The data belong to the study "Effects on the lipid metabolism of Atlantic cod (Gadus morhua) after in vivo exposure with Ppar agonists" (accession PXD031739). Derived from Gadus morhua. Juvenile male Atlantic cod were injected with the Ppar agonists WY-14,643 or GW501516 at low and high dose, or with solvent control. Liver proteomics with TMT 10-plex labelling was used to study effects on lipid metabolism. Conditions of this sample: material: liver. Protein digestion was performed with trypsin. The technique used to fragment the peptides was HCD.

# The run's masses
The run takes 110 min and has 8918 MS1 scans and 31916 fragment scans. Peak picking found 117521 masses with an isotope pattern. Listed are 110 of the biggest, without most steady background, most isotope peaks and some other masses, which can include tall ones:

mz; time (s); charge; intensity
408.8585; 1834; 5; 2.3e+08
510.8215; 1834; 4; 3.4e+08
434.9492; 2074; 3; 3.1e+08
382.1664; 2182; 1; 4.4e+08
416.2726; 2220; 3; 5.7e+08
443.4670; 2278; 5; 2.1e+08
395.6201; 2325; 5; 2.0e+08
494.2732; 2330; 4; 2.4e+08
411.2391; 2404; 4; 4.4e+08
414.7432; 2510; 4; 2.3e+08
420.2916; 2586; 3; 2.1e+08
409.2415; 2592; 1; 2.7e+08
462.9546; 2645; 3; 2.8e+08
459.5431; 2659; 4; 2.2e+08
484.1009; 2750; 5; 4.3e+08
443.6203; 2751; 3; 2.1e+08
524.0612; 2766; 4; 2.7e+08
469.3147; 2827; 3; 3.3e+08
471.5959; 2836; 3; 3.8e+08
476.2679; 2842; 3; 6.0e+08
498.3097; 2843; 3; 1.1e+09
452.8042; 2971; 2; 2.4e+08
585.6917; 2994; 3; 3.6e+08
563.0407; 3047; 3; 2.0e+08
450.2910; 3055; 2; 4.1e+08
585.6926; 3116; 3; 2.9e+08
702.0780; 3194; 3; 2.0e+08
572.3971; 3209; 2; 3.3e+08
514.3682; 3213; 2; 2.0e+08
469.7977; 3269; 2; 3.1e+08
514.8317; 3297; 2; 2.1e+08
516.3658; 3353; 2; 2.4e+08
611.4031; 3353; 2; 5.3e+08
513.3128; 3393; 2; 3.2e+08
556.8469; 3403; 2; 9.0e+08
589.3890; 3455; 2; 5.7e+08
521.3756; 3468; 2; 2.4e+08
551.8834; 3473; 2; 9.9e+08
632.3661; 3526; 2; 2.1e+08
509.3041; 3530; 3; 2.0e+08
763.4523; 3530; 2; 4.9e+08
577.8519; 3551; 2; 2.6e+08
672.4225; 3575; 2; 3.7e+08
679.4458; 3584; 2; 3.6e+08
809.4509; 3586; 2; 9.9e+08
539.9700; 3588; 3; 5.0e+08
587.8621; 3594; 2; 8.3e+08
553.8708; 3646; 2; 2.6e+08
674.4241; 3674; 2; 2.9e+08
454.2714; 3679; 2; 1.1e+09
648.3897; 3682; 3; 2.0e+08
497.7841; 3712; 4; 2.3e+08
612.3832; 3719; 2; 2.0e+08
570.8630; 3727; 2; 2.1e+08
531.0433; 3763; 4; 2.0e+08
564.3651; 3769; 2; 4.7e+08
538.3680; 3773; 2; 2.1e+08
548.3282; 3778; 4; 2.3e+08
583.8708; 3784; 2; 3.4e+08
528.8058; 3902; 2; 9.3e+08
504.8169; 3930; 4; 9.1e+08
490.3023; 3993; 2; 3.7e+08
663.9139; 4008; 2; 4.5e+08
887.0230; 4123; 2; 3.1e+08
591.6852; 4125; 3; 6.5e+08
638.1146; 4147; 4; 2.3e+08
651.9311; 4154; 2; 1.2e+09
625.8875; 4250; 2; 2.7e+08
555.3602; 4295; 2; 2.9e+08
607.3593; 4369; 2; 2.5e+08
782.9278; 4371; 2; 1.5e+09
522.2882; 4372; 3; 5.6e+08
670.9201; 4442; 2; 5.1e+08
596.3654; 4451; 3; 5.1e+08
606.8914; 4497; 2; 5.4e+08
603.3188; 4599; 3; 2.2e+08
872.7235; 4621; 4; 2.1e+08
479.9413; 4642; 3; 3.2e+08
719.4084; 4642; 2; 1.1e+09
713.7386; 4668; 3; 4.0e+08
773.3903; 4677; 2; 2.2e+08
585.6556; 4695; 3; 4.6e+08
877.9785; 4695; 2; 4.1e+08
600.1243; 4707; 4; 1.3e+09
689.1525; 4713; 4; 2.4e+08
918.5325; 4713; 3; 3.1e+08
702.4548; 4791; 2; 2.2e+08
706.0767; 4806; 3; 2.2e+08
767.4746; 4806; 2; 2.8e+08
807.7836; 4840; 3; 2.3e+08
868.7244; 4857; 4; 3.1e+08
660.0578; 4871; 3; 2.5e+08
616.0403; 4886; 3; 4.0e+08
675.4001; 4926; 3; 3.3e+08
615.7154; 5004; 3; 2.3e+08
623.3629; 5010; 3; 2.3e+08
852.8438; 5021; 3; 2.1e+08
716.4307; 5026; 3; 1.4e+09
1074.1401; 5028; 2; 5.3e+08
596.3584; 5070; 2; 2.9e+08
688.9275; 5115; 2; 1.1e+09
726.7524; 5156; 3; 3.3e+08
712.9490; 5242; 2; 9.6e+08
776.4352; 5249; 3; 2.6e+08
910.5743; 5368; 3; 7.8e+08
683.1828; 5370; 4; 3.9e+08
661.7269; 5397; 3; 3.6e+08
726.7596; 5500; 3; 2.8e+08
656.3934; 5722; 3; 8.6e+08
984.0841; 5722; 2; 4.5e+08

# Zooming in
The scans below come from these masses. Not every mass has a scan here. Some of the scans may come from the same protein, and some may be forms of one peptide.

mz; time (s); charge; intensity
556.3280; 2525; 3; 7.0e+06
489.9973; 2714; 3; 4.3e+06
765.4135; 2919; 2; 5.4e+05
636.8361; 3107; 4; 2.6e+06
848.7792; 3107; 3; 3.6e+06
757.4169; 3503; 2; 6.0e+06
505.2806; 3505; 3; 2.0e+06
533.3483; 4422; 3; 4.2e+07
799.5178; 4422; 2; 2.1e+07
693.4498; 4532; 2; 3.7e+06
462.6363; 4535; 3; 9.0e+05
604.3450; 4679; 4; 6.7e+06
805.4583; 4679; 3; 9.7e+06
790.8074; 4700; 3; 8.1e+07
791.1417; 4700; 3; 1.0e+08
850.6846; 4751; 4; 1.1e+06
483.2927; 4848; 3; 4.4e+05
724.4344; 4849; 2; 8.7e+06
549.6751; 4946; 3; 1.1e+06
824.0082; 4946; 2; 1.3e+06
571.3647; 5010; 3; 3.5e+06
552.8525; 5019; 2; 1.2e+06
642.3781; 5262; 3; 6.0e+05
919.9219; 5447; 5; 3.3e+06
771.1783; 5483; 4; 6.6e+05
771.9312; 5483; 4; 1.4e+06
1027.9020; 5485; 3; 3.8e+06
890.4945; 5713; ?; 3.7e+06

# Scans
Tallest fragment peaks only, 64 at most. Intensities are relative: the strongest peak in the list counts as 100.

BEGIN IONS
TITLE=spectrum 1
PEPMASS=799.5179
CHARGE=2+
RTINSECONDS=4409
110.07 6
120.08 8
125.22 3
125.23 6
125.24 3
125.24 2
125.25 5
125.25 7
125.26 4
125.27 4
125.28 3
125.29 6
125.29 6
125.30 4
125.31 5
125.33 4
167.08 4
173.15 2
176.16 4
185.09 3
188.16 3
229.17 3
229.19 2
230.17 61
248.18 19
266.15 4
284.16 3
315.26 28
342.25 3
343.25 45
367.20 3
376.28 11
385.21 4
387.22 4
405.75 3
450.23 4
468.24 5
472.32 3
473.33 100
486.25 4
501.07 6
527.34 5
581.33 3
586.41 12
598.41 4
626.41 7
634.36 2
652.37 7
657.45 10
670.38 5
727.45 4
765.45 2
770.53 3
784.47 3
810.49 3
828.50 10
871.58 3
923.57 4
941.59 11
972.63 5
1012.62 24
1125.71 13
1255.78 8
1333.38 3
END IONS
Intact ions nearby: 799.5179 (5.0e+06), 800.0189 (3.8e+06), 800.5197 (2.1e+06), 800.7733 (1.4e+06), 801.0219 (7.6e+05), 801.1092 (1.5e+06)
Interpreted peaks: 376.28 is y(1) | 473.33 is y(2) | 586.41 is y(3) | 657.45 is y(4) | 770.53 is y(5) | 871.58 is y(6) | 972.63 is y(7) | 1255.78 is y(10) | 343.25 is b(1) | 527.34 is b(3) | 626.41 is b(4) | 727.45 is b(5) | 828.50 is b(6) | 941.59 is b(7) | 1012.62 is b(8) | 1125.71 is b(9) | 810.49 is b(6)-H2O | 923.57 is b(7)-H2O | 315.26 is a(1) | 598.41 is a(4) | 167.08 is PS-H2O internal | 185.09 is PS internal | 266.15 is PSV-H2O internal | 284.16 is PSV internal | 385.21 is PSVT internal | 387.22 is TTIA internal | 486.25 is PSVTT internal | 230.17 is cleaved tag
Possible peptides: {"[+229.1629]-LPSVTTIAIPK[+229.1629]": "99%"}

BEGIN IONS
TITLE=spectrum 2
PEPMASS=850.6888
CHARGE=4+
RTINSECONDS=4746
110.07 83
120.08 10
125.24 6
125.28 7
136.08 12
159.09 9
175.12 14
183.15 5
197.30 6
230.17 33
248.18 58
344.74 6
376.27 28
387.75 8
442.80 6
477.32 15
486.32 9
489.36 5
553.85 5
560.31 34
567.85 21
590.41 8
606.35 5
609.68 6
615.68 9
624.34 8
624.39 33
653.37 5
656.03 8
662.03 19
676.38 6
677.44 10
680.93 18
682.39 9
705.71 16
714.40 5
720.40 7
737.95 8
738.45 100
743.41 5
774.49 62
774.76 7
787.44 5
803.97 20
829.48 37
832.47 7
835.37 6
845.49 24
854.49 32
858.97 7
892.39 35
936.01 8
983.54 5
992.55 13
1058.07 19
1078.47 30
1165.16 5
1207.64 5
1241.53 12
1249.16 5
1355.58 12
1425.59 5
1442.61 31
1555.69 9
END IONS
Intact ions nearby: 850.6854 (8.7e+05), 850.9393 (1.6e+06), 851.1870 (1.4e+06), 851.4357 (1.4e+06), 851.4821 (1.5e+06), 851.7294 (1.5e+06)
Interpreted peaks: 175.12 is y(1) | 560.31 is y(5) | 835.37 is y(7) | 892.39 is y(8) | 1078.47 is y(9) | 1241.53 is y(10) | 1355.58 is y(11) | 1442.61 is y(12) | 1555.69 is y(13) | 344.74 is b(2)(2+) | 442.80 is b(4)(2+) | 486.32 is b(5)(2+) | 567.85 is b(6)(2+) | 624.39 is b(7)(2+) | 680.93 is b(8)(2+) | 738.45 is b(9)(2+) | 803.97 is b(10)(2+) | 854.49 is b(11)(2+) | 615.68 is b(12)(3+) | 653.37 is b(13)(3+) | 682.39 is b(14)(3+) | 720.40 is b(15)(3+) | 774.76 is b(16)(3+) | 1425.59 is y(12)-NH3 | 845.49 is b(11)-H2O(2+) | 110.07 is imm. H | 136.08 is imm. Y | 159.09 is imm. W | 230.17 is cleaved tag
Possible peptides: {"[+229.1629]-TK[+229.1629]PVSYLLDMTHLSNYWGC[+57.0215]DGQTVR": "99%"}

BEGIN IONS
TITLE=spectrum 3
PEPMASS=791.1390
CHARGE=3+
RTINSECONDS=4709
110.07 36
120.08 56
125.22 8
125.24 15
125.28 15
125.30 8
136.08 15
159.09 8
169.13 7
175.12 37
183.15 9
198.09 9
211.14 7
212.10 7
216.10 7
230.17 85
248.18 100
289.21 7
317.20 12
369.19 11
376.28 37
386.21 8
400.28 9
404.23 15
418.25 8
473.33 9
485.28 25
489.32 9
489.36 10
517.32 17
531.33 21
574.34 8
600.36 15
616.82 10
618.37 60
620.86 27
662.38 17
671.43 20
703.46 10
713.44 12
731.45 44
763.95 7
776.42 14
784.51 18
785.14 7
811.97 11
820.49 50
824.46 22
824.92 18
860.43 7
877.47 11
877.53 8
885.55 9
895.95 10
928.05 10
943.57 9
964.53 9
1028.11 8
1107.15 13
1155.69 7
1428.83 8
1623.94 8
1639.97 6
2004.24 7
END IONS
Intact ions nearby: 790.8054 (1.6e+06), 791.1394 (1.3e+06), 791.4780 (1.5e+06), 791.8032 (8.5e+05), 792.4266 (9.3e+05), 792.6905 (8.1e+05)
Interpreted peaks: 175.12 is y(1) | 386.21 is y(3) | 485.28 is y(4) | 824.46 is y(7) | 1639.97 is y(15) | 820.49 is y(15)(2+) | 317.20 is b(1) | 404.23 is b(2) | 517.32 is b(3) | 618.37 is b(4) | 731.45 is b(5) | 943.57 is b(16)(2+) | 369.19 is y(3)-NH3 | 1428.83 is y(13)-NH3 | 811.97 is y(15)-NH3(2+) | 600.36 is b(4)-H2O | 713.44 is b(5)-H2O | 289.21 is a(1) | 489.32 is a(3) | 703.46 is a(5) | 785.14 is p-NH3(3+) | 230.17 is cleaved tag
Possible peptides: {"[+229.1629]-SSLTIPPPAALLRPLEVPNR picked at isotope +1": "90%"}

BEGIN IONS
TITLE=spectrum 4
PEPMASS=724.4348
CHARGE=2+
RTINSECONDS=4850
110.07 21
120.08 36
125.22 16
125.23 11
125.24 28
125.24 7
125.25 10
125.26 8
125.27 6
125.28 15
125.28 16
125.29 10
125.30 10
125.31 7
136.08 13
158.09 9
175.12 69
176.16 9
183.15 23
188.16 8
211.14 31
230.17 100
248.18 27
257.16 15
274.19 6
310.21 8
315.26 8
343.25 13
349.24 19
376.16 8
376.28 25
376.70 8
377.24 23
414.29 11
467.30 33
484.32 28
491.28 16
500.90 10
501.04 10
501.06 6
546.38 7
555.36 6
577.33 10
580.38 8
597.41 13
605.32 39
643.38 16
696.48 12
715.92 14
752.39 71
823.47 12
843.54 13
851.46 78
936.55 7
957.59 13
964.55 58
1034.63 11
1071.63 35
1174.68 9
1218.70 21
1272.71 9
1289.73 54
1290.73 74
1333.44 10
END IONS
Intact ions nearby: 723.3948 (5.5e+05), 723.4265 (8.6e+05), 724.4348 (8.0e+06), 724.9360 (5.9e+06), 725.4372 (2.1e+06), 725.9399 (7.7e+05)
Interpreted peaks: 175.12 is y(1) | 274.19 is y(2) | 484.32 is y(4) | 597.41 is y(5) | 696.48 is y(6) | 843.54 is y(7) | 957.59 is y(8) | 1071.63 is y(9) | 377.24 is b(1) | 491.28 is b(2) | 605.32 is b(3) | 752.39 is b(4) | 851.46 is b(5) | 964.55 is b(6) | 1174.68 is b(8) | 158.09 is y(1)-NH3 | 257.16 is y(2)-NH3 | 467.30 is y(4)-NH3 | 580.38 is y(5)-NH3 | 349.24 is a(1) | 577.33 is a(3) | 823.47 is a(5) | 936.55 is a(6) | 715.92 is p-NH3(2+) | 183.15 is LP-CO internal | 211.14 is LP internal | 310.21 is VLP internal | 376.16 is NNF internal | 120.08 is imm. F | 230.17 is cleaved tag
Possible peptides: {"[+229.1629]-FNNFVLPLVR": "99%"}

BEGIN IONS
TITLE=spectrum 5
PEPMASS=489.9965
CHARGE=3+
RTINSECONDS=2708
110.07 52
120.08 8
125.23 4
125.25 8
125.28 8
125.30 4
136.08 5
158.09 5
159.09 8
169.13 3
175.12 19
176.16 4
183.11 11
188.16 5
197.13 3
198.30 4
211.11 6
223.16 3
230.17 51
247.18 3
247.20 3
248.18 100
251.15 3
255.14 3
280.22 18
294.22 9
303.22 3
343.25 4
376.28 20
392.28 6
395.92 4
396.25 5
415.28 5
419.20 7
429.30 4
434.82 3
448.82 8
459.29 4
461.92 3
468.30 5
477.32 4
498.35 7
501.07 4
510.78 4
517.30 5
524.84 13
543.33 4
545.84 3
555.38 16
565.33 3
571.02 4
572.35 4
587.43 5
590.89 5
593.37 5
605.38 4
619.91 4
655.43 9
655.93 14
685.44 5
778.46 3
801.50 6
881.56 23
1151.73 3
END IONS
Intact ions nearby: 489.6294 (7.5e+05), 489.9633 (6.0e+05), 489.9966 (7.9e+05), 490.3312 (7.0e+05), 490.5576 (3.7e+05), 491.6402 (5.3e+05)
Interpreted peaks: 175.12 is y(1) | 572.35 is y(5) | 685.44 is y(6) | 881.56 is y(8) | 587.43 is b(1) | 294.22 is b(1)(2+) | 392.28 is b(3)(2+) | 448.82 is b(4)(2+) | 498.35 is b(5)(2+) | 555.38 is b(6)(2+) | 590.89 is b(7)(2+) | 158.09 is y(1)-NH3 | 230.17 is cleaved tag
Possible peptides: {"[+229.1629]-K[+229.1629]PVLVNALR": "99%"}

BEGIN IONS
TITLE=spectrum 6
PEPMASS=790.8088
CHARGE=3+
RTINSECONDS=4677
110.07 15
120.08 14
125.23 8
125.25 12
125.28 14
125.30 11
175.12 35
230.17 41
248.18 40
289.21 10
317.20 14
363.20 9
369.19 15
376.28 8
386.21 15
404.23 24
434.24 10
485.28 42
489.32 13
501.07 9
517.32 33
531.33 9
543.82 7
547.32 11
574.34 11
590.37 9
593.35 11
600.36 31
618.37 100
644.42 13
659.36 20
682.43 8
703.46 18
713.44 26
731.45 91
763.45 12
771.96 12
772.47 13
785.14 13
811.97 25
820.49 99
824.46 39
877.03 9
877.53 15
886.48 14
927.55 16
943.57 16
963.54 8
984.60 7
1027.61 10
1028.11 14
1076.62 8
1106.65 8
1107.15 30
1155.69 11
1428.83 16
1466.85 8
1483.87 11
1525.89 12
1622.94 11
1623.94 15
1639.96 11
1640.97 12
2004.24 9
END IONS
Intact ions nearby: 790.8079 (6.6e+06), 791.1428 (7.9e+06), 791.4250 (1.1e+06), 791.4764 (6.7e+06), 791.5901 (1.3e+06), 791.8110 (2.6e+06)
Interpreted peaks: 175.12 is y(1) | 386.21 is y(3) | 485.28 is y(4) | 824.46 is y(7) | 547.32 is y(9)(2+) | 771.96 is y(14)(2+) | 1639.96 is y(15) | 820.49 is y(15)(2+) | 877.03 is y(16)(2+) | 927.55 is y(17)(2+) | 1027.61 is y(19)(2+) | 317.20 is b(1) | 404.23 is b(2) | 517.32 is b(3) | 618.37 is b(4) | 731.45 is b(5) | 943.57 is b(16)(2+) | 369.19 is y(3)-NH3 | 963.54 is y(8)-NH3 | 1076.62 is y(9)-NH3 | 1428.83 is y(13)-NH3 | 1525.89 is y(14)-NH3 | 763.45 is y(14)-NH3(2+) | 1622.94 is y(15)-NH3 | 811.97 is y(15)-NH3(2+) | 600.36 is b(4)-H2O | 713.44 is b(5)-H2O | 984.60 is b(17)-NH3(2+) | 289.21 is a(1) | 489.32 is a(3) | 590.37 is a(4) | 703.46 is a(5) | 785.14 is p-NH3(3+) | 363.20 is PPPA internal | 434.24 is PPPAA internal | 230.17 is cleaved tag | 772.47 is y(14)(2+) M+1 | 877.53 is y(16)(2+) M+1 | 1028.11 is y(19)(2+) M+1 | 1623.94 is y(15)-NH3 M+1 | 1640.97 is y(15) M+1
Possible peptides: {"[+229.1629]-SSLTIPPPAALLRPLEVPNR": "99%"}

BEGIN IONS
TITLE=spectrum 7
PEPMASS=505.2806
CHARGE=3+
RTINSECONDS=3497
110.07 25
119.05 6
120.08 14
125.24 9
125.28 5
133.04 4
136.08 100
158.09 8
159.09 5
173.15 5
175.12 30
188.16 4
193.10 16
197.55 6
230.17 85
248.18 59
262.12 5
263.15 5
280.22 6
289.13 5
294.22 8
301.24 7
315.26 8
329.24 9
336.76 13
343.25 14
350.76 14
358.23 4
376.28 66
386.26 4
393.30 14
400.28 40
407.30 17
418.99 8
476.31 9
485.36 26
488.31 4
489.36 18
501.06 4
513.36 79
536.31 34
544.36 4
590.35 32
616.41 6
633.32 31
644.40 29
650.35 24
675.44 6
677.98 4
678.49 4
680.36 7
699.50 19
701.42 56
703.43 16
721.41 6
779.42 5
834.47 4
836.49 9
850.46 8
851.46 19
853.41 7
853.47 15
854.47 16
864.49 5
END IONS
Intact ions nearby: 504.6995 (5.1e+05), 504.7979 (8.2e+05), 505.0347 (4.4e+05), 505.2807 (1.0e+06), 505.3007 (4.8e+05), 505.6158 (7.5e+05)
Interpreted peaks: 376.28 is y(1) | 536.31 is y(2) | 650.35 is y(3) | 343.25 is b(1) | 400.28 is b(2) | 513.36 is b(3) | 644.40 is b(4) | 701.42 is b(5) | 864.49 is b(6) | 633.32 is y(3)-NH3 | 853.41 is y(5)-NH3 | 315.26 is a(1) | 485.36 is a(3) | 616.41 is a(4) | 836.49 is a(6) | 133.04 is imm. C(cam) | 136.08 is imm. Y | 230.17 is cleaved tag
Possible peptides: {"[+229.1629]-IGLMGYNC[+57.0215]K[+229.1629]": "99%"}

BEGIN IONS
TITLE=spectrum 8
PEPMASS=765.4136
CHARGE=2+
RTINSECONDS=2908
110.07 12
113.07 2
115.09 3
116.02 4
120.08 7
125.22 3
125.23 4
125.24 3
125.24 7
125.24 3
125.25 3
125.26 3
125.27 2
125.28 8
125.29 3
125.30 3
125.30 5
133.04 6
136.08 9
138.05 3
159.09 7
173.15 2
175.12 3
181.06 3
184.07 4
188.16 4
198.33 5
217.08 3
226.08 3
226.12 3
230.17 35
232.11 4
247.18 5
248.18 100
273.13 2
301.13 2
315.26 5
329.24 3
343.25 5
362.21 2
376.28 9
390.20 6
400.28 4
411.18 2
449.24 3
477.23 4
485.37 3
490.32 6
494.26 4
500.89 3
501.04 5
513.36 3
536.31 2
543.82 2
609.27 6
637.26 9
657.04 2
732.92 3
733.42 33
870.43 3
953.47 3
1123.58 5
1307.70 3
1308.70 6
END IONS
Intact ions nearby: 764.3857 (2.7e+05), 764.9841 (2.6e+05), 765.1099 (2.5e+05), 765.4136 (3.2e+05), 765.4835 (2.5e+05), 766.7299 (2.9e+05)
Compared with scan 7, the neutral mass is about 15.99 Da heavier. Shared peaks include scan 7's b(1), b(2), b(3), y(1) and y(2).
Interpreted peaks: 376.28 is y(1) | 536.31 is y(2) | 870.43 is y(5) | 343.25 is b(1) | 400.28 is b(2) | 513.36 is b(3) | 953.47 is y(6)-CH4SO | 1123.58 is y(8)-CH4SO | 315.26 is a(1) | 485.37 is a(3) | 733.42 is p-CH4SO(2+) | 133.04 is imm. C(cam) | 136.08 is imm. Y | 230.17 is cleaved tag
Possible peptides: {"[+229.1629]-IGLM[+15.9949]GYNC[+57.0215]K[+229.1629]": "90%"}

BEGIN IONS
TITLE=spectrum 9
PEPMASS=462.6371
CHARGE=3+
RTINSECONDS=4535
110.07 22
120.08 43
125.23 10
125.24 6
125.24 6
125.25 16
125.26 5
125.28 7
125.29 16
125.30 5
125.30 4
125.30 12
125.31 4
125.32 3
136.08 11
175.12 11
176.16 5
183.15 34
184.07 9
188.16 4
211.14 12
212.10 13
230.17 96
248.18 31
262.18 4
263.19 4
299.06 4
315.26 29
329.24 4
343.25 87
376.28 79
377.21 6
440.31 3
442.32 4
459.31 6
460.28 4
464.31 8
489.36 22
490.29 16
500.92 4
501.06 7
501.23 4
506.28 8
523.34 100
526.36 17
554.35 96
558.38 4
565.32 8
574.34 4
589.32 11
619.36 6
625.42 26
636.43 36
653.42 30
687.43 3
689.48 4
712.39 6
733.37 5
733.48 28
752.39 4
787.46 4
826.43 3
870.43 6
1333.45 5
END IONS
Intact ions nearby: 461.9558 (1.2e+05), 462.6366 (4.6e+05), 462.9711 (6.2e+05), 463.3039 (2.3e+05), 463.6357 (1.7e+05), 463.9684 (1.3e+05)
Interpreted peaks: 376.28 is y(1) | 523.34 is y(2) | 636.43 is y(3) | 733.48 is y(4) | 343.25 is b(1) | 440.31 is b(2) | 554.35 is b(3) | 653.42 is b(4) | 315.26 is a(1) | 526.36 is a(3) | 625.42 is a(4) | 183.15 is PL-CO internal | 211.14 is PL internal | 212.10 is PN internal | 120.08 is imm. F | 230.17 is cleaved tag
Possible peptides: {"[+229.1629]-IPNVPLFK[+229.1629]": "99%"}

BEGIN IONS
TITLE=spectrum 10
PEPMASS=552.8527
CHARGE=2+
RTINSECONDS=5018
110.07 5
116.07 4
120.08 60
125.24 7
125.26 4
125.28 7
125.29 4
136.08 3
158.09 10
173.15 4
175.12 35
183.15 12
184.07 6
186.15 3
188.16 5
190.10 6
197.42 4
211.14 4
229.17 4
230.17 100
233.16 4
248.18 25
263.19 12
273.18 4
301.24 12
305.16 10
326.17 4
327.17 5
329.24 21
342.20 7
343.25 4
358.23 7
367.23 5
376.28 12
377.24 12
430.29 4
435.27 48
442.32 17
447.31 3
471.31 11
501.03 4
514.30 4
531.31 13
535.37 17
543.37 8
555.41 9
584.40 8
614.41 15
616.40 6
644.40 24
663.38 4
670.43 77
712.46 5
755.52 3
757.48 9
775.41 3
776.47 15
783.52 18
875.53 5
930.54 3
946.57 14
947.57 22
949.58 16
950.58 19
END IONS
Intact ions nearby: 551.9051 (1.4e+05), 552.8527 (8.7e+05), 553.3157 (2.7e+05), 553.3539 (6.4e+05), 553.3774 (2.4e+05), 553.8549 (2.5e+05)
Interpreted peaks: 175.12 is y(1) | 435.27 is y(3) | 663.38 is y(5) | 776.47 is y(6) | 329.24 is b(1) | 442.32 is b(2) | 555.41 is b(3) | 670.43 is b(4) | 783.52 is b(5) | 158.09 is y(1)-NH3 | 305.16 is y(2)-NH3 | 301.24 is a(1) | 755.52 is a(5) | 342.20 is LLD internal | 120.08 is imm. F | 230.17 is cleaved tag
Possible peptides: {"[+229.1629]-VLLDLFR": "50%", "[+229.1629]-VILDIFR": "50%"}

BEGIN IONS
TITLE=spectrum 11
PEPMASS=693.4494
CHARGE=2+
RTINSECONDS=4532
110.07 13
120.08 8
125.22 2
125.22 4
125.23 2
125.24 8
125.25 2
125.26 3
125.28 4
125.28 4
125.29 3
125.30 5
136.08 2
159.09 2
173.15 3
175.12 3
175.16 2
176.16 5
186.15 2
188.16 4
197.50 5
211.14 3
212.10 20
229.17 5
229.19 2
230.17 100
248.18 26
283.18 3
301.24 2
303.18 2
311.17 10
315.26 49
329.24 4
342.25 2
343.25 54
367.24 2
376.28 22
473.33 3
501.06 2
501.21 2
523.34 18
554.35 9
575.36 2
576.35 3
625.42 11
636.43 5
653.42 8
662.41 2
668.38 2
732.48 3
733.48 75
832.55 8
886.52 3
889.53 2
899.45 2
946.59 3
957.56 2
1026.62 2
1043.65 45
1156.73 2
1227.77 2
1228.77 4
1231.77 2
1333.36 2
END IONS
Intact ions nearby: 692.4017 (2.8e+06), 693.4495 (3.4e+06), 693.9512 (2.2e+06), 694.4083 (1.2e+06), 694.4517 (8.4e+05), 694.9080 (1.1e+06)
The same neutral mass as scan 9, in a different charge state and at about the same time. Recurring here: that scan's b(1), b(3), b(4), y(1), y(2), y(3) and y(4).
Interpreted peaks: 376.28 is y(1) | 523.34 is y(2) | 636.43 is y(3) | 733.48 is y(4) | 367.24 is y(4)(2+) | 832.55 is y(5) | 946.59 is y(6) | 1043.65 is y(7) | 343.25 is b(1) | 554.35 is b(3) | 653.42 is b(4) | 1026.62 is y(7)-NH3 | 315.26 is a(1) | 625.42 is a(4) | 211.14 is PL internal | 212.10 is PN internal | 311.17 is PNV internal | 668.38 is PNVPLF internal | 120.08 is imm. F | 230.17 is cleaved tag
Possible peptides: {"[+229.1629]-IPNVPLFK[+229.1629]": "99%"}

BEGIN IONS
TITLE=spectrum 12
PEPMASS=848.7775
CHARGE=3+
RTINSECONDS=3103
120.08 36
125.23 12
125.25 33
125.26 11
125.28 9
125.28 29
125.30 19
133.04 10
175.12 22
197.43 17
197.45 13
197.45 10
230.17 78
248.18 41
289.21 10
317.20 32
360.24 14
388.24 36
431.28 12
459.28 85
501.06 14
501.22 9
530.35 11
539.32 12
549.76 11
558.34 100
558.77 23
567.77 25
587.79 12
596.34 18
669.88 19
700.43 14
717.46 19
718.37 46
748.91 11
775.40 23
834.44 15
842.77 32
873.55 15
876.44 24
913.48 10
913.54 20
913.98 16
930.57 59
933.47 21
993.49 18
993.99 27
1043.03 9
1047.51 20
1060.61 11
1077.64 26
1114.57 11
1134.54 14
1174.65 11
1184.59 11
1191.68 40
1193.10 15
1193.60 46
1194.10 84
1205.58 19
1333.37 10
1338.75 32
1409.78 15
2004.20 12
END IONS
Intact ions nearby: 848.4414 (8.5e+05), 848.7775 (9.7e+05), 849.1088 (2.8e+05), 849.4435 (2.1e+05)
Interpreted peaks: 175.12 is y(1) | 717.46 is y(4) | 873.55 is y(6) | 930.57 is y(7) | 1077.64 is y(8) | 539.32 is y(8)(2+) | 1191.68 is y(9) | 596.34 is y(9)(2+) | 1338.75 is y(10) | 669.88 is y(10)(2+) | 1409.78 is y(11) | 748.91 is y(12)(2+) | 834.44 is y(14)(2+) | 913.48 is y(16)(2+) | 993.49 is y(17)(2+) | 1043.03 is y(18)(2+) | 317.20 is b(1) | 388.24 is b(2) | 459.28 is b(3) | 558.34 is b(4) | 718.37 is b(5) | 775.40 is b(6) | 876.44 is b(7) | 933.47 is b(8) | 1047.51 is b(9) | 1134.54 is b(10) | 1205.58 is b(11) | 700.43 is y(4)-NH3 | 913.54 is y(7)-NH3 | 1060.61 is y(8)-NH3 | 1174.65 is y(9)-NH3 | 289.21 is a(1) | 360.24 is a(2) | 431.28 is a(3) | 530.35 is a(4) | 842.77 is p-NH3(3+) | 120.08 is imm. F | 133.04 is imm. C(cam) | 230.17 is cleaved tag | 913.98 is y(16)(2+) M+1 | 993.99 is y(17)(2+) M+1
Possible peptides: {"[+229.1629]-SAAVC[+57.0215]GTGNSAFNFGGVANK[+229.1629]R picked at isotope +1": "99%"}

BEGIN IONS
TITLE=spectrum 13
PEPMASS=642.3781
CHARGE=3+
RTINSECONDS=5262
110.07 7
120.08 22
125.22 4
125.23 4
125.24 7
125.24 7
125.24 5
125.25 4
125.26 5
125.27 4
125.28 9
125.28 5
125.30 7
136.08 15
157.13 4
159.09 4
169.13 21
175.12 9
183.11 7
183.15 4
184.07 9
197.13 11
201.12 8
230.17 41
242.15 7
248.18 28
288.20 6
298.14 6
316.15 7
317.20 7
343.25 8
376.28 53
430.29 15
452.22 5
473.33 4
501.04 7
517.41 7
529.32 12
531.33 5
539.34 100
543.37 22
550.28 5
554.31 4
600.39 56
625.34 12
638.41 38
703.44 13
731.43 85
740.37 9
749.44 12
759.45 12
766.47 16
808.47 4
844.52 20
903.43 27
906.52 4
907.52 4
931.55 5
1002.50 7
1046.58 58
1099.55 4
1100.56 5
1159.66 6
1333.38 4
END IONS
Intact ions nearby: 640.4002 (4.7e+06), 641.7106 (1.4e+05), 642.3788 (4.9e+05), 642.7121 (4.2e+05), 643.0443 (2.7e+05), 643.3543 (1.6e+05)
Interpreted peaks: 376.28 is y(1) | 539.34 is y(2) | 638.41 is y(3) | 766.47 is y(4) | 317.20 is b(1) | 430.29 is b(2) | 543.37 is b(3) | 600.39 is b(4) | 731.43 is b(5) | 844.52 is b(6) | 931.55 is b(7) | 1046.58 is b(8) | 1159.66 is b(9) | 749.44 is y(4)-NH3 | 703.44 is a(5) | 183.11 is LS-H2O internal | 201.12 is LS internal | 242.15 is LQ internal | 298.14 is LSD-H2O internal | 316.15 is LSD internal | 136.08 is imm. Y | 230.17 is cleaved tag
Possible peptides: {"[+229.1629]-SLLGMLSDLQVYK[+229.1629]": "99%"}

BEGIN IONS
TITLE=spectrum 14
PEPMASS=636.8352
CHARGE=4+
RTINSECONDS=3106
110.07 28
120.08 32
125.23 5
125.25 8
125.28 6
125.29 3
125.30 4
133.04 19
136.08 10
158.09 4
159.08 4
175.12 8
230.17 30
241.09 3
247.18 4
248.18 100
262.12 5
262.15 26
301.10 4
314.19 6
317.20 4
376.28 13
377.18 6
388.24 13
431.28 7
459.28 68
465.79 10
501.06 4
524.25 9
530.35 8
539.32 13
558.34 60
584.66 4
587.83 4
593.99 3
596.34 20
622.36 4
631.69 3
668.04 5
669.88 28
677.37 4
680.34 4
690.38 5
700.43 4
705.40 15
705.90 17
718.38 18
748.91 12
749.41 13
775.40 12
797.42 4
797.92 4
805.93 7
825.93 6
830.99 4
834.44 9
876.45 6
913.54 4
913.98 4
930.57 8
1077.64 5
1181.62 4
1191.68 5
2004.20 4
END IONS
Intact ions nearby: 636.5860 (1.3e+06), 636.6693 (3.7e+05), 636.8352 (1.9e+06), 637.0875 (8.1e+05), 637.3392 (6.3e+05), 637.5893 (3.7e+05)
Interpreted peaks: 175.12 is y(1) | 930.57 is y(7) | 465.79 is y(7)(2+) | 1077.64 is y(8) | 539.32 is y(8)(2+) | 1191.68 is y(9) | 596.34 is y(9)(2+) | 669.88 is y(10)(2+) | 705.40 is y(11)(2+) | 748.91 is y(12)(2+) | 805.93 is y(13)(2+) | 834.44 is y(14)(2+) | 317.20 is b(1) | 388.24 is b(2) | 459.28 is b(3) | 558.34 is b(4) | 718.38 is b(5) | 775.40 is b(6) | 876.45 is b(7) | 158.09 is y(1)-NH3 | 700.43 is y(4)-NH3 | 913.54 is y(7)-NH3 | 587.83 is y(9)-NH3(2+) | 797.42 is y(13)-NH3(2+) | 825.93 is y(14)-NH3(2+) | 431.28 is a(3) | 530.35 is a(4) | 690.38 is a(5) | 159.08 is GT internal | 262.12 is FN internal | 120.08 is imm. F | 133.04 is imm. C(cam) | 230.17 is cleaved tag | 705.90 is y(11)(2+) M+1 | 749.41 is y(12)(2+) M+1 | 797.92 is y(13)-NH3(2+) M+1
Possible peptides: {"[+229.1629]-SAAVC[+57.0215]GTGNSAFNFGGVANK[+229.1629]R picked at isotope +1": "99%"}

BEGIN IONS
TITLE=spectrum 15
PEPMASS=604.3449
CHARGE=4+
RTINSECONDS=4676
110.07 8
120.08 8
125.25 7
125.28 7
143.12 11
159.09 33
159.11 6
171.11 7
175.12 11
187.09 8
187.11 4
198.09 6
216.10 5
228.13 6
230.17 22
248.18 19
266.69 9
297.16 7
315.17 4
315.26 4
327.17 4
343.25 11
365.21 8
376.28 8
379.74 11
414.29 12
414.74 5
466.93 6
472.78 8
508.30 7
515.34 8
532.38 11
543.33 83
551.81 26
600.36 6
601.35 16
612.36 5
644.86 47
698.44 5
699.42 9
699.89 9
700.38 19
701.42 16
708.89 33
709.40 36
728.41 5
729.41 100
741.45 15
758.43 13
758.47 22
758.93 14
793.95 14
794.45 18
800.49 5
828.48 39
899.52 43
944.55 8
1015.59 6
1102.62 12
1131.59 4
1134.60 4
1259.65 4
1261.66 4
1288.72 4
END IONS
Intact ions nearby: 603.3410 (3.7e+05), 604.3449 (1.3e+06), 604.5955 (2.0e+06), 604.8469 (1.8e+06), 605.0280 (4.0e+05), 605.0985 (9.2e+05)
Interpreted peaks: 175.12 is y(1) | 532.38 is y(2) | 266.69 is y(2)(2+) | 758.47 is y(4) | 379.74 is y(4)(2+) | 944.55 is y(5) | 472.78 is y(5)(2+) | 1015.59 is y(6) | 508.30 is y(6)(2+) | 1102.62 is y(7) | 551.81 is y(7)(2+) | 601.35 is y(8)(2+) | 1288.72 is y(9) | 644.86 is y(9)(2+) | 708.89 is y(10)(2+) | 758.43 is y(11)(2+) | 793.95 is y(12)(2+) | 343.25 is b(1) | 414.29 is b(2) | 543.33 is b(3) | 729.41 is b(4) | 828.48 is b(5) | 899.52 is b(6) | 741.45 is y(4)-NH3 | 699.89 is y(10)-H2O(2+) | 700.38 is y(10)-NH3(2+) | 315.26 is a(1) | 515.34 is a(3) | 701.42 is a(4) | 800.49 is a(5) | 143.12 is VA-CO internal | 159.11 is SV-CO internal | 171.11 is VA internal | 187.11 is SV internal | 198.09 is QS-H2O internal | 216.10 is QS internal | 228.13 is VQ internal | 297.16 is VQS-H2O internal | 315.17 is VQS internal | 159.09 is imm. W | 230.17 is cleaved tag | 709.40 is y(10)(2+) M+1 | 758.93 is y(11)(2+) M+1 | 794.45 is y(12)(2+) M+1
Possible peptides: {"[+229.1629]-LAEWVAVQSVSAWPEK[+229.1629]R": "99%"}

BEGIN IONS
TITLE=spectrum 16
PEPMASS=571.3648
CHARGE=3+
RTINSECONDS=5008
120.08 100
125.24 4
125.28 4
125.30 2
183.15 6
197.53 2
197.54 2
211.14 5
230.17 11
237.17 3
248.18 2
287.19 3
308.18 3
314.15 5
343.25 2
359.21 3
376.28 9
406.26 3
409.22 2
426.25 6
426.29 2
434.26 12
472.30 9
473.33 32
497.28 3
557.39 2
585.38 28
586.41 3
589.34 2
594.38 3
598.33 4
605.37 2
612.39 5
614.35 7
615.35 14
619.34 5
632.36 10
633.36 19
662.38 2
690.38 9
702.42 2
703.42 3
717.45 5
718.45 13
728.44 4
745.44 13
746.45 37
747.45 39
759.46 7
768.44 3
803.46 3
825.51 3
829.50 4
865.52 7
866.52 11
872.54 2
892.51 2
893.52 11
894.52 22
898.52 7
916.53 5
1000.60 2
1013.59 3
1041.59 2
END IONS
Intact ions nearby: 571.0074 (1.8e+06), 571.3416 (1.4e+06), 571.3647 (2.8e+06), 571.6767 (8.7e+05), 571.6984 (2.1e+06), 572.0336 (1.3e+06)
Interpreted peaks: 376.28 is y(1) | 473.33 is y(2) | 237.17 is y(2)(2+) | 586.41 is y(3) | 359.21 is b(1) | 472.30 is b(2) | 585.38 is b(3) | 829.50 is b(5) | 916.53 is b(6) | 1013.59 is b(7) | 898.52 is b(6)-H2O | 557.39 is a(3) | 120.08 is imm. F | 230.17 is cleaved tag
Possible peptides: {"[+229.1629]-ELLPFSPLLPK[+229.1629]": "99%"}

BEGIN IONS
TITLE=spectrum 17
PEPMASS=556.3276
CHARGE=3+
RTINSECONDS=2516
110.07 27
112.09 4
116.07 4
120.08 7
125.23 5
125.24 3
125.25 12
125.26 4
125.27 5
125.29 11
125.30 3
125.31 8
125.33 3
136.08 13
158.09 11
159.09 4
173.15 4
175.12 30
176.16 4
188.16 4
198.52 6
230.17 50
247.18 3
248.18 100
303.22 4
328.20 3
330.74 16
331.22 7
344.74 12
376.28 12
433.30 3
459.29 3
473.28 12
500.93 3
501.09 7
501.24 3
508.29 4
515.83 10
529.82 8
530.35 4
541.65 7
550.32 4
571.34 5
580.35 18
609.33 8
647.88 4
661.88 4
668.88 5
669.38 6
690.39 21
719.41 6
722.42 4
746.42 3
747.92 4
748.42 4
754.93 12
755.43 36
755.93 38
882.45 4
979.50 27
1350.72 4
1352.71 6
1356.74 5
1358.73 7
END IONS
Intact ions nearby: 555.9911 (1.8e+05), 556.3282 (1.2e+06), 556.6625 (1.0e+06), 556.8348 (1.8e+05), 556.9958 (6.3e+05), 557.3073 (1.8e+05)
Interpreted peaks: 175.12 is y(1) | 508.29 is y(4) | 609.33 is y(5) | 722.42 is y(6) | 882.45 is y(7) | 979.50 is y(8) | 668.88 is y(9)(2+) | 331.22 is b(1) | 344.74 is b(2)(2+) | 473.28 is b(4)(2+) | 529.82 is b(5)(2+) | 580.35 is b(6)(2+) | 661.88 is b(7)(2+) | 690.39 is b(8)(2+) | 158.09 is y(1)-NH3 | 328.20 is y(3)-NH3 | 571.34 is b(6)-H2O(2+) | 303.22 is a(1) | 550.32 is p-H2O(3+) | 112.09 is imm. R-NH3 | 136.08 is imm. Y | 230.17 is cleaved tag | 669.38 is y(9)(2+) M+1
Possible peptides: {"[+229.1629]-TK[+229.1629]PC[+57.0215]ITYGLR": "99%"}

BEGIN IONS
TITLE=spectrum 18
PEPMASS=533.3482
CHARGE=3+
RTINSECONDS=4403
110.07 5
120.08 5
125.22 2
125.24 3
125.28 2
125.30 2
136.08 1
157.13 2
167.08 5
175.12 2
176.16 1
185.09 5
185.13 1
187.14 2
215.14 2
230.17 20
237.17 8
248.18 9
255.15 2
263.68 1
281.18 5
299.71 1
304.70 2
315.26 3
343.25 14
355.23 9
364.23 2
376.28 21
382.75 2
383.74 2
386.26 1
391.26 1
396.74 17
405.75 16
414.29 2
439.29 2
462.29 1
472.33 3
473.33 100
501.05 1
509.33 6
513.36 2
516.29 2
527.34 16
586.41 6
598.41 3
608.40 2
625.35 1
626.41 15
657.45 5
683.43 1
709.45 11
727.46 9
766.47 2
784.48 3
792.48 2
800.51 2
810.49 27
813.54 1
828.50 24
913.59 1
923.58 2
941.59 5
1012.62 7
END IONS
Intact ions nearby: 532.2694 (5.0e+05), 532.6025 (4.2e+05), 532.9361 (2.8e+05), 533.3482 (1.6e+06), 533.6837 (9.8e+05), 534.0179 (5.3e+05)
The same neutral mass as scan 1, at another charge and at about the same time. Recurring here: that scan's b(5), b(6), b(7), b(8), y(1), y(2), y(3) and y(4).
Interpreted peaks: 376.28 is y(1) | 473.33 is y(2) | 237.17 is y(2)(2+) | 586.41 is y(3) | 657.45 is y(4) | 343.25 is b(1) | 527.34 is b(3) | 626.41 is b(4) | 727.46 is b(5) | 828.50 is b(6) | 941.59 is b(7) | 1012.62 is b(8) | 509.33 is b(3)-H2O | 608.40 is b(4)-H2O | 709.45 is b(5)-H2O | 810.49 is b(6)-H2O | 923.58 is b(7)-H2O | 315.26 is a(1) | 598.41 is a(4) | 800.51 is a(6) | 913.59 is a(7) | 157.13 is IA-CO internal | 167.08 is PS-H2O internal | 185.09 is PS internal | 185.13 is IA internal | 187.14 is TI-CO internal | 215.14 is TI internal | 230.17 is cleaved tag
Possible peptides: {"[+229.1629]-LPSVTTIAIPK[+229.1629]": "99%"}

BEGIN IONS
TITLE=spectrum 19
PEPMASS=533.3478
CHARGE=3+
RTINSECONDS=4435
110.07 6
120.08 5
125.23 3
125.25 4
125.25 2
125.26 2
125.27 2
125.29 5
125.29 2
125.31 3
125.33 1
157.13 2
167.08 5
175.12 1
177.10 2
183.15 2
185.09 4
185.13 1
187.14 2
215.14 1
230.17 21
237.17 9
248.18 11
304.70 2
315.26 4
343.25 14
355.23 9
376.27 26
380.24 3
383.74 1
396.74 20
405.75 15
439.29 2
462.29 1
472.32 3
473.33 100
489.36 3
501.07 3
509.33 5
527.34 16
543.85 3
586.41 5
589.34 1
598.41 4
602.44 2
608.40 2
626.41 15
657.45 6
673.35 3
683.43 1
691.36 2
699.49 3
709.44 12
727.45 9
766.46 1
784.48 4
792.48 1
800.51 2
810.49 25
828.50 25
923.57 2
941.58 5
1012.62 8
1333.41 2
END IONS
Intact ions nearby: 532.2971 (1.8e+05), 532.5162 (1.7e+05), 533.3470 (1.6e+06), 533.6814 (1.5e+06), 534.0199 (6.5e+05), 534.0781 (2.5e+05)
Same neutral mass as scan 1, in a different charge state and at about the same time. Recurring here: that scan's b(5), b(6), b(7), b(8), y(1), y(2), y(3) and y(4).
Interpreted peaks: 376.27 is y(1) | 473.33 is y(2) | 237.17 is y(2)(2+) | 586.41 is y(3) | 657.45 is y(4) | 343.25 is b(1) | 527.34 is b(3) | 626.41 is b(4) | 727.45 is b(5) | 828.50 is b(6) | 941.58 is b(7) | 1012.62 is b(8) | 509.33 is b(3)-H2O | 608.40 is b(4)-H2O | 709.44 is b(5)-H2O | 810.49 is b(6)-H2O | 923.57 is b(7)-H2O | 315.26 is a(1) | 598.41 is a(4) | 800.51 is a(6) | 157.13 is IA-CO internal | 167.08 is PS-H2O internal | 185.09 is PS internal | 185.13 is IA internal | 187.14 is TI-CO internal | 215.14 is TI internal | 230.17 is cleaved tag
Possible peptides: {"[+229.1629]-LPSVTTIAIPK[+229.1629]": "99%"}

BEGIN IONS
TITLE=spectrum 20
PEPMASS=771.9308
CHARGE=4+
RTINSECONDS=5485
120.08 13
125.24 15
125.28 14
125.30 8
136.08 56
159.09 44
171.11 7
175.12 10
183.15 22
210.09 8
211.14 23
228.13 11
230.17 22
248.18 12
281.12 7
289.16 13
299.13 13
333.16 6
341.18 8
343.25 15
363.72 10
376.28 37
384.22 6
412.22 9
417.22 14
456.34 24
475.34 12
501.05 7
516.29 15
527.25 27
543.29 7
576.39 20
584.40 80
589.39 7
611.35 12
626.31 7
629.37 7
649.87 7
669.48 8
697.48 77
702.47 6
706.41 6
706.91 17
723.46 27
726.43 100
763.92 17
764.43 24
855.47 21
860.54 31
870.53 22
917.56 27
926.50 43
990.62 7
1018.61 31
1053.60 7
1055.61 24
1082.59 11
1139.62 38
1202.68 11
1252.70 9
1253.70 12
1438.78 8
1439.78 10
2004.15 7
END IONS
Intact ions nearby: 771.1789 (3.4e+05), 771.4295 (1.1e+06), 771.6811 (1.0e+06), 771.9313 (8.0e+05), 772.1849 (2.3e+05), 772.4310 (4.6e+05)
Interpreted peaks: 175.12 is y(1) | 289.16 is y(3) | 417.22 is y(4) | 516.29 is y(5) | 629.37 is y(6) | 726.43 is y(7) | 363.72 is y(7)(2+) | 855.47 is y(8) | 926.50 is y(9) | 1082.59 is y(11) | 1139.62 is y(12) | 1252.70 is y(13) | 1438.78 is y(14) | 343.25 is b(1) | 456.34 is b(2) | 584.40 is b(3) | 697.48 is b(4) | 860.54 is b(5) | 917.56 is b(6) | 1018.61 is b(7) | 669.48 is a(4) | 990.62 is a(7) | 171.11 is LG internal | 183.15 is PL-CO internal | 211.14 is PL internal | 228.13 is NI internal | 281.12 is PSN-H2O internal | 299.13 is PSN internal | 412.22 is PSNI internal | 527.25 is PSNID internal | 626.31 is PSNIDV internal | 136.08 is imm. Y | 159.09 is imm. W | 230.17 is cleaved tag | 1253.70 is y(13) M+1 | 1439.78 is y(14) M+1
Possible peptides: {"[+229.1629]-LLQLYGTPSNIDVWLGGVAEPLVQGGR picked at isotope +3": "95%"}

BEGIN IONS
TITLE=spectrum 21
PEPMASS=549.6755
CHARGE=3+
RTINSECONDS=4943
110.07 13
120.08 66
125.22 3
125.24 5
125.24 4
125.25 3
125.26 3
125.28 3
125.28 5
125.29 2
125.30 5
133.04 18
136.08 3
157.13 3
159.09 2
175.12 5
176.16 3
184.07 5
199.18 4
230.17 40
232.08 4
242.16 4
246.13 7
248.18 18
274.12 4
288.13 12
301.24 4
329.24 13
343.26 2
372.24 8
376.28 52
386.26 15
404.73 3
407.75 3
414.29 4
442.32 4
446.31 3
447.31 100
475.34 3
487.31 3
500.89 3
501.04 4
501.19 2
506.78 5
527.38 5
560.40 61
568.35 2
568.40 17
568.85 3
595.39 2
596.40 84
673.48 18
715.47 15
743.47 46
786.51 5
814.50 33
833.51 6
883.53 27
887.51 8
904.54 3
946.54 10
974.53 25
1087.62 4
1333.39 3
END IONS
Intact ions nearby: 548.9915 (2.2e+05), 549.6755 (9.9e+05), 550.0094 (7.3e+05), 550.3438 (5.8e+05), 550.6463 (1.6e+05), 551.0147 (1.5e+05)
Interpreted peaks: 376.28 is y(1) | 447.31 is y(2) | 560.40 is y(3) | 673.48 is y(4) | 833.51 is y(5) | 329.24 is b(1) | 386.26 is b(2) | 596.40 is b(4) | 743.47 is b(5) | 814.50 is b(6) | 974.53 is b(7) | 1087.62 is b(8) | 301.24 is a(1) | 568.40 is a(4) | 715.47 is a(5) | 786.51 is a(6) | 946.54 is a(7) | 232.08 is AC[+57.0215] internal | 246.13 is C[+57.0215]L-CO internal | 274.12 is C[+57.0215]L internal | 120.08 is imm. F | 133.04 is imm. C(cam) | 230.17 is cleaved tag
Possible peptides: {"[+229.1629]-VGPLFAC[+57.0215]LIAK[+229.1629]": "99%"}

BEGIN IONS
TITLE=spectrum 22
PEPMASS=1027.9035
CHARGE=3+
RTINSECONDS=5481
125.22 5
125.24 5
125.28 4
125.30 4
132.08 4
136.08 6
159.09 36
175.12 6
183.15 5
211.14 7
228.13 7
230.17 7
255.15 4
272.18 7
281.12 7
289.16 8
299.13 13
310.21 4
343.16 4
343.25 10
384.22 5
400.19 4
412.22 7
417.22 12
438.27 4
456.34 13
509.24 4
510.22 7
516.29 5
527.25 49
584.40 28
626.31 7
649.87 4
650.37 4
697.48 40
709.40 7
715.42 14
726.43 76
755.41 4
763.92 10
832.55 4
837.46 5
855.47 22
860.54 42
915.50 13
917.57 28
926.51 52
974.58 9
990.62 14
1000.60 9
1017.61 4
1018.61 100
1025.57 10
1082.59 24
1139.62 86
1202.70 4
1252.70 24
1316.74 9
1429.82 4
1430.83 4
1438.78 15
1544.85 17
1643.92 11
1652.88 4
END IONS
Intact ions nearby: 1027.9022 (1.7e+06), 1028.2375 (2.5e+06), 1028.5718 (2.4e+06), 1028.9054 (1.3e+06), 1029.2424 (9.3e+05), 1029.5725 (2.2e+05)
Interpreted peaks: 175.12 is y(1) | 289.16 is y(3) | 417.22 is y(4) | 516.29 is y(5) | 726.43 is y(7) | 855.47 is y(8) | 926.51 is y(9) | 1025.57 is y(10) | 1082.59 is y(11) | 1139.62 is y(12) | 1252.70 is y(13) | 1438.78 is y(14) | 1652.88 is y(16) | 343.25 is b(1) | 456.34 is b(2) | 584.40 is b(3) | 697.48 is b(4) | 860.54 is b(5) | 917.57 is b(6) | 1018.61 is b(7) | 1202.70 is b(9) | 1316.74 is b(10) | 1429.82 is b(11) | 1544.85 is b(12) | 1643.92 is b(13) | 400.19 is y(4)-NH3 | 709.40 is y(7)-NH3 | 837.46 is y(8)-H2O | 1000.60 is b(7)-H2O | 832.55 is a(5) | 990.62 is a(7) | 183.15 is PL-CO internal | 211.14 is PL internal | 228.13 is NI internal | 281.12 is PSN-H2O internal | 299.13 is PSN internal | 310.21 is PLV internal | 343.16 is NID internal | 412.22 is PSNI internal | 438.27 is PLVQ internal | 527.25 is PSNID internal | 626.31 is PSNIDV internal | 136.08 is imm. Y | 159.09 is imm. W | 230.17 is cleaved tag | 1430.83 is b(11) M+1
Possible peptides: {"[+229.1629]-LLQLYGTPSNIDVWLGGVAEPLVQGGR": "99%"}

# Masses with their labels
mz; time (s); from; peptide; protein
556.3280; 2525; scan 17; [+229.1629]-TK[+229.1629]PC[+57.0215]ITYGLR; Cytosolic non-specific dipeptidase (A0A8C5C169)
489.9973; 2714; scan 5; [+229.1629]-K[+229.1629]PVLVNALR; Myeloid-specific peroxidase (A0A8C5F5J6)
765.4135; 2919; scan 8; [+229.1629]-IGLM[+15.9949]GYNC[+57.0215]K[+229.1629]; agxtb
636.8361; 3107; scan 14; [+229.1629]-SAAVC[+57.0215]GTGNSAFNFGGVANK[+229.1629]R picked at isotope +1; Myeloid-specific peroxidase (A0A8C5F5J6)
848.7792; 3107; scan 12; [+229.1629]-SAAVC[+57.0215]GTGNSAFNFGGVANK[+229.1629]R picked at isotope +1; Myeloid-specific peroxidase (A0A8C5F5J6)
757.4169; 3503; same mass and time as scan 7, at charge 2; [+229.1629]-IGLMGYNC[+57.0215]K[+229.1629]; agxtb
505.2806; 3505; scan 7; [+229.1629]-IGLMGYNC[+57.0215]K[+229.1629]; agxtb
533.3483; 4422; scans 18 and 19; [+229.1629]-LPSVTTIAIPK[+229.1629]; agxtb
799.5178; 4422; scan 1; [+229.1629]-LPSVTTIAIPK[+229.1629]; agxtb
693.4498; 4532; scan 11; [+229.1629]-IPNVPLFK[+229.1629]; Myeloid-specific peroxidase (A0A8C5F5J6)
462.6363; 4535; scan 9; [+229.1629]-IPNVPLFK[+229.1629]; Myeloid-specific peroxidase (A0A8C5F5J6)
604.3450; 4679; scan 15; [+229.1629]-LAEWVAVQSVSAWPEK[+229.1629]R; Cytosolic non-specific dipeptidase (A0A8C5C169)
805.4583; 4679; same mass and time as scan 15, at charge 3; [+229.1629]-LAEWVAVQSVSAWPEK[+229.1629]R; Cytosolic non-specific dipeptidase (A0A8C5C169)
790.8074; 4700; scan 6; [+229.1629]-SSLTIPPPAALLRPLEVPNR; agxtb
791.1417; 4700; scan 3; [+229.1629]-SSLTIPPPAALLRPLEVPNR picked at isotope +1; agxtb
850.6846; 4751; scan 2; [+229.1629]-TK[+229.1629]PVSYLLDMTHLSNYWGC[+57.0215]DGQTVR; agxtb
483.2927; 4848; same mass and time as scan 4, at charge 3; [+229.1629]-FNNFVLPLVR; Myeloid-specific peroxidase (A0A8C5F5J6)
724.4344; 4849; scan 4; [+229.1629]-FNNFVLPLVR; Myeloid-specific peroxidase (A0A8C5F5J6)
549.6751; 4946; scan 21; [+229.1629]-VGPLFAC[+57.0215]LIAK[+229.1629]; Myeloid-specific peroxidase (A0A8C5F5J6)
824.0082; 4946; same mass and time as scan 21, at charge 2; [+229.1629]-VGPLFAC[+57.0215]LIAK[+229.1629]; Myeloid-specific peroxidase (A0A8C5F5J6)
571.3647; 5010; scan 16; [+229.1629]-ELLPFSPLLPK[+229.1629]; Myeloid-specific peroxidase (A0A8C5F5J6)
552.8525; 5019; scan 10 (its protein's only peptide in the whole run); [+229.1629]-VLLDLFR (I or L uncertain); vipas39 (rests on one peptide)
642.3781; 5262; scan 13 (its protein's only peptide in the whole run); [+229.1629]-SLLGMLSDLQVYK[+229.1629]; CUL4A (rests on one peptide)
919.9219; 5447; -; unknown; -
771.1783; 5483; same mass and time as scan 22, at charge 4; [+229.1629]-LLQLYGTPSNIDVWLGGVAEPLVQGGR; Myeloid-specific peroxidase (A0A8C5F5J6)
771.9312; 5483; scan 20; [+229.1629]-LLQLYGTPSNIDVWLGGVAEPLVQGGR picked at isotope +3; Myeloid-specific peroxidase (A0A8C5F5J6)
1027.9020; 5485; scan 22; [+229.1629]-LLQLYGTPSNIDVWLGGVAEPLVQGGR; Myeloid-specific peroxidase (A0A8C5F5J6)
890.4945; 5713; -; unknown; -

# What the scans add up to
- Scans 1, 2, 3, 6, 7, 8, 18 and 19: 4 peptides of Alanine--glyoxylate aminotransferase (agxtb, A0A8C4ZBE0). These scans cover residues 41-60, 272-296, 356-366 and 399-407 of its 430 residues.
- Scans 4, 5, 9, 11, 12, 14, 16, 20, 21 and 22: 7 peptides of Myeloid-specific peroxidase (LOC115542730, A0A8C5F5J6). These scans cover residues 197-206, 294-314, 362-372, 516-523, 555-563 and 624-661 of its 785 residues.
- Scans 15 and 17: 2 peptides of Cytosolic non-specific dipeptidase (LOC115536314, A0A8C5C169). These scans cover residues 83-99 and 263-272 of its 534 residues.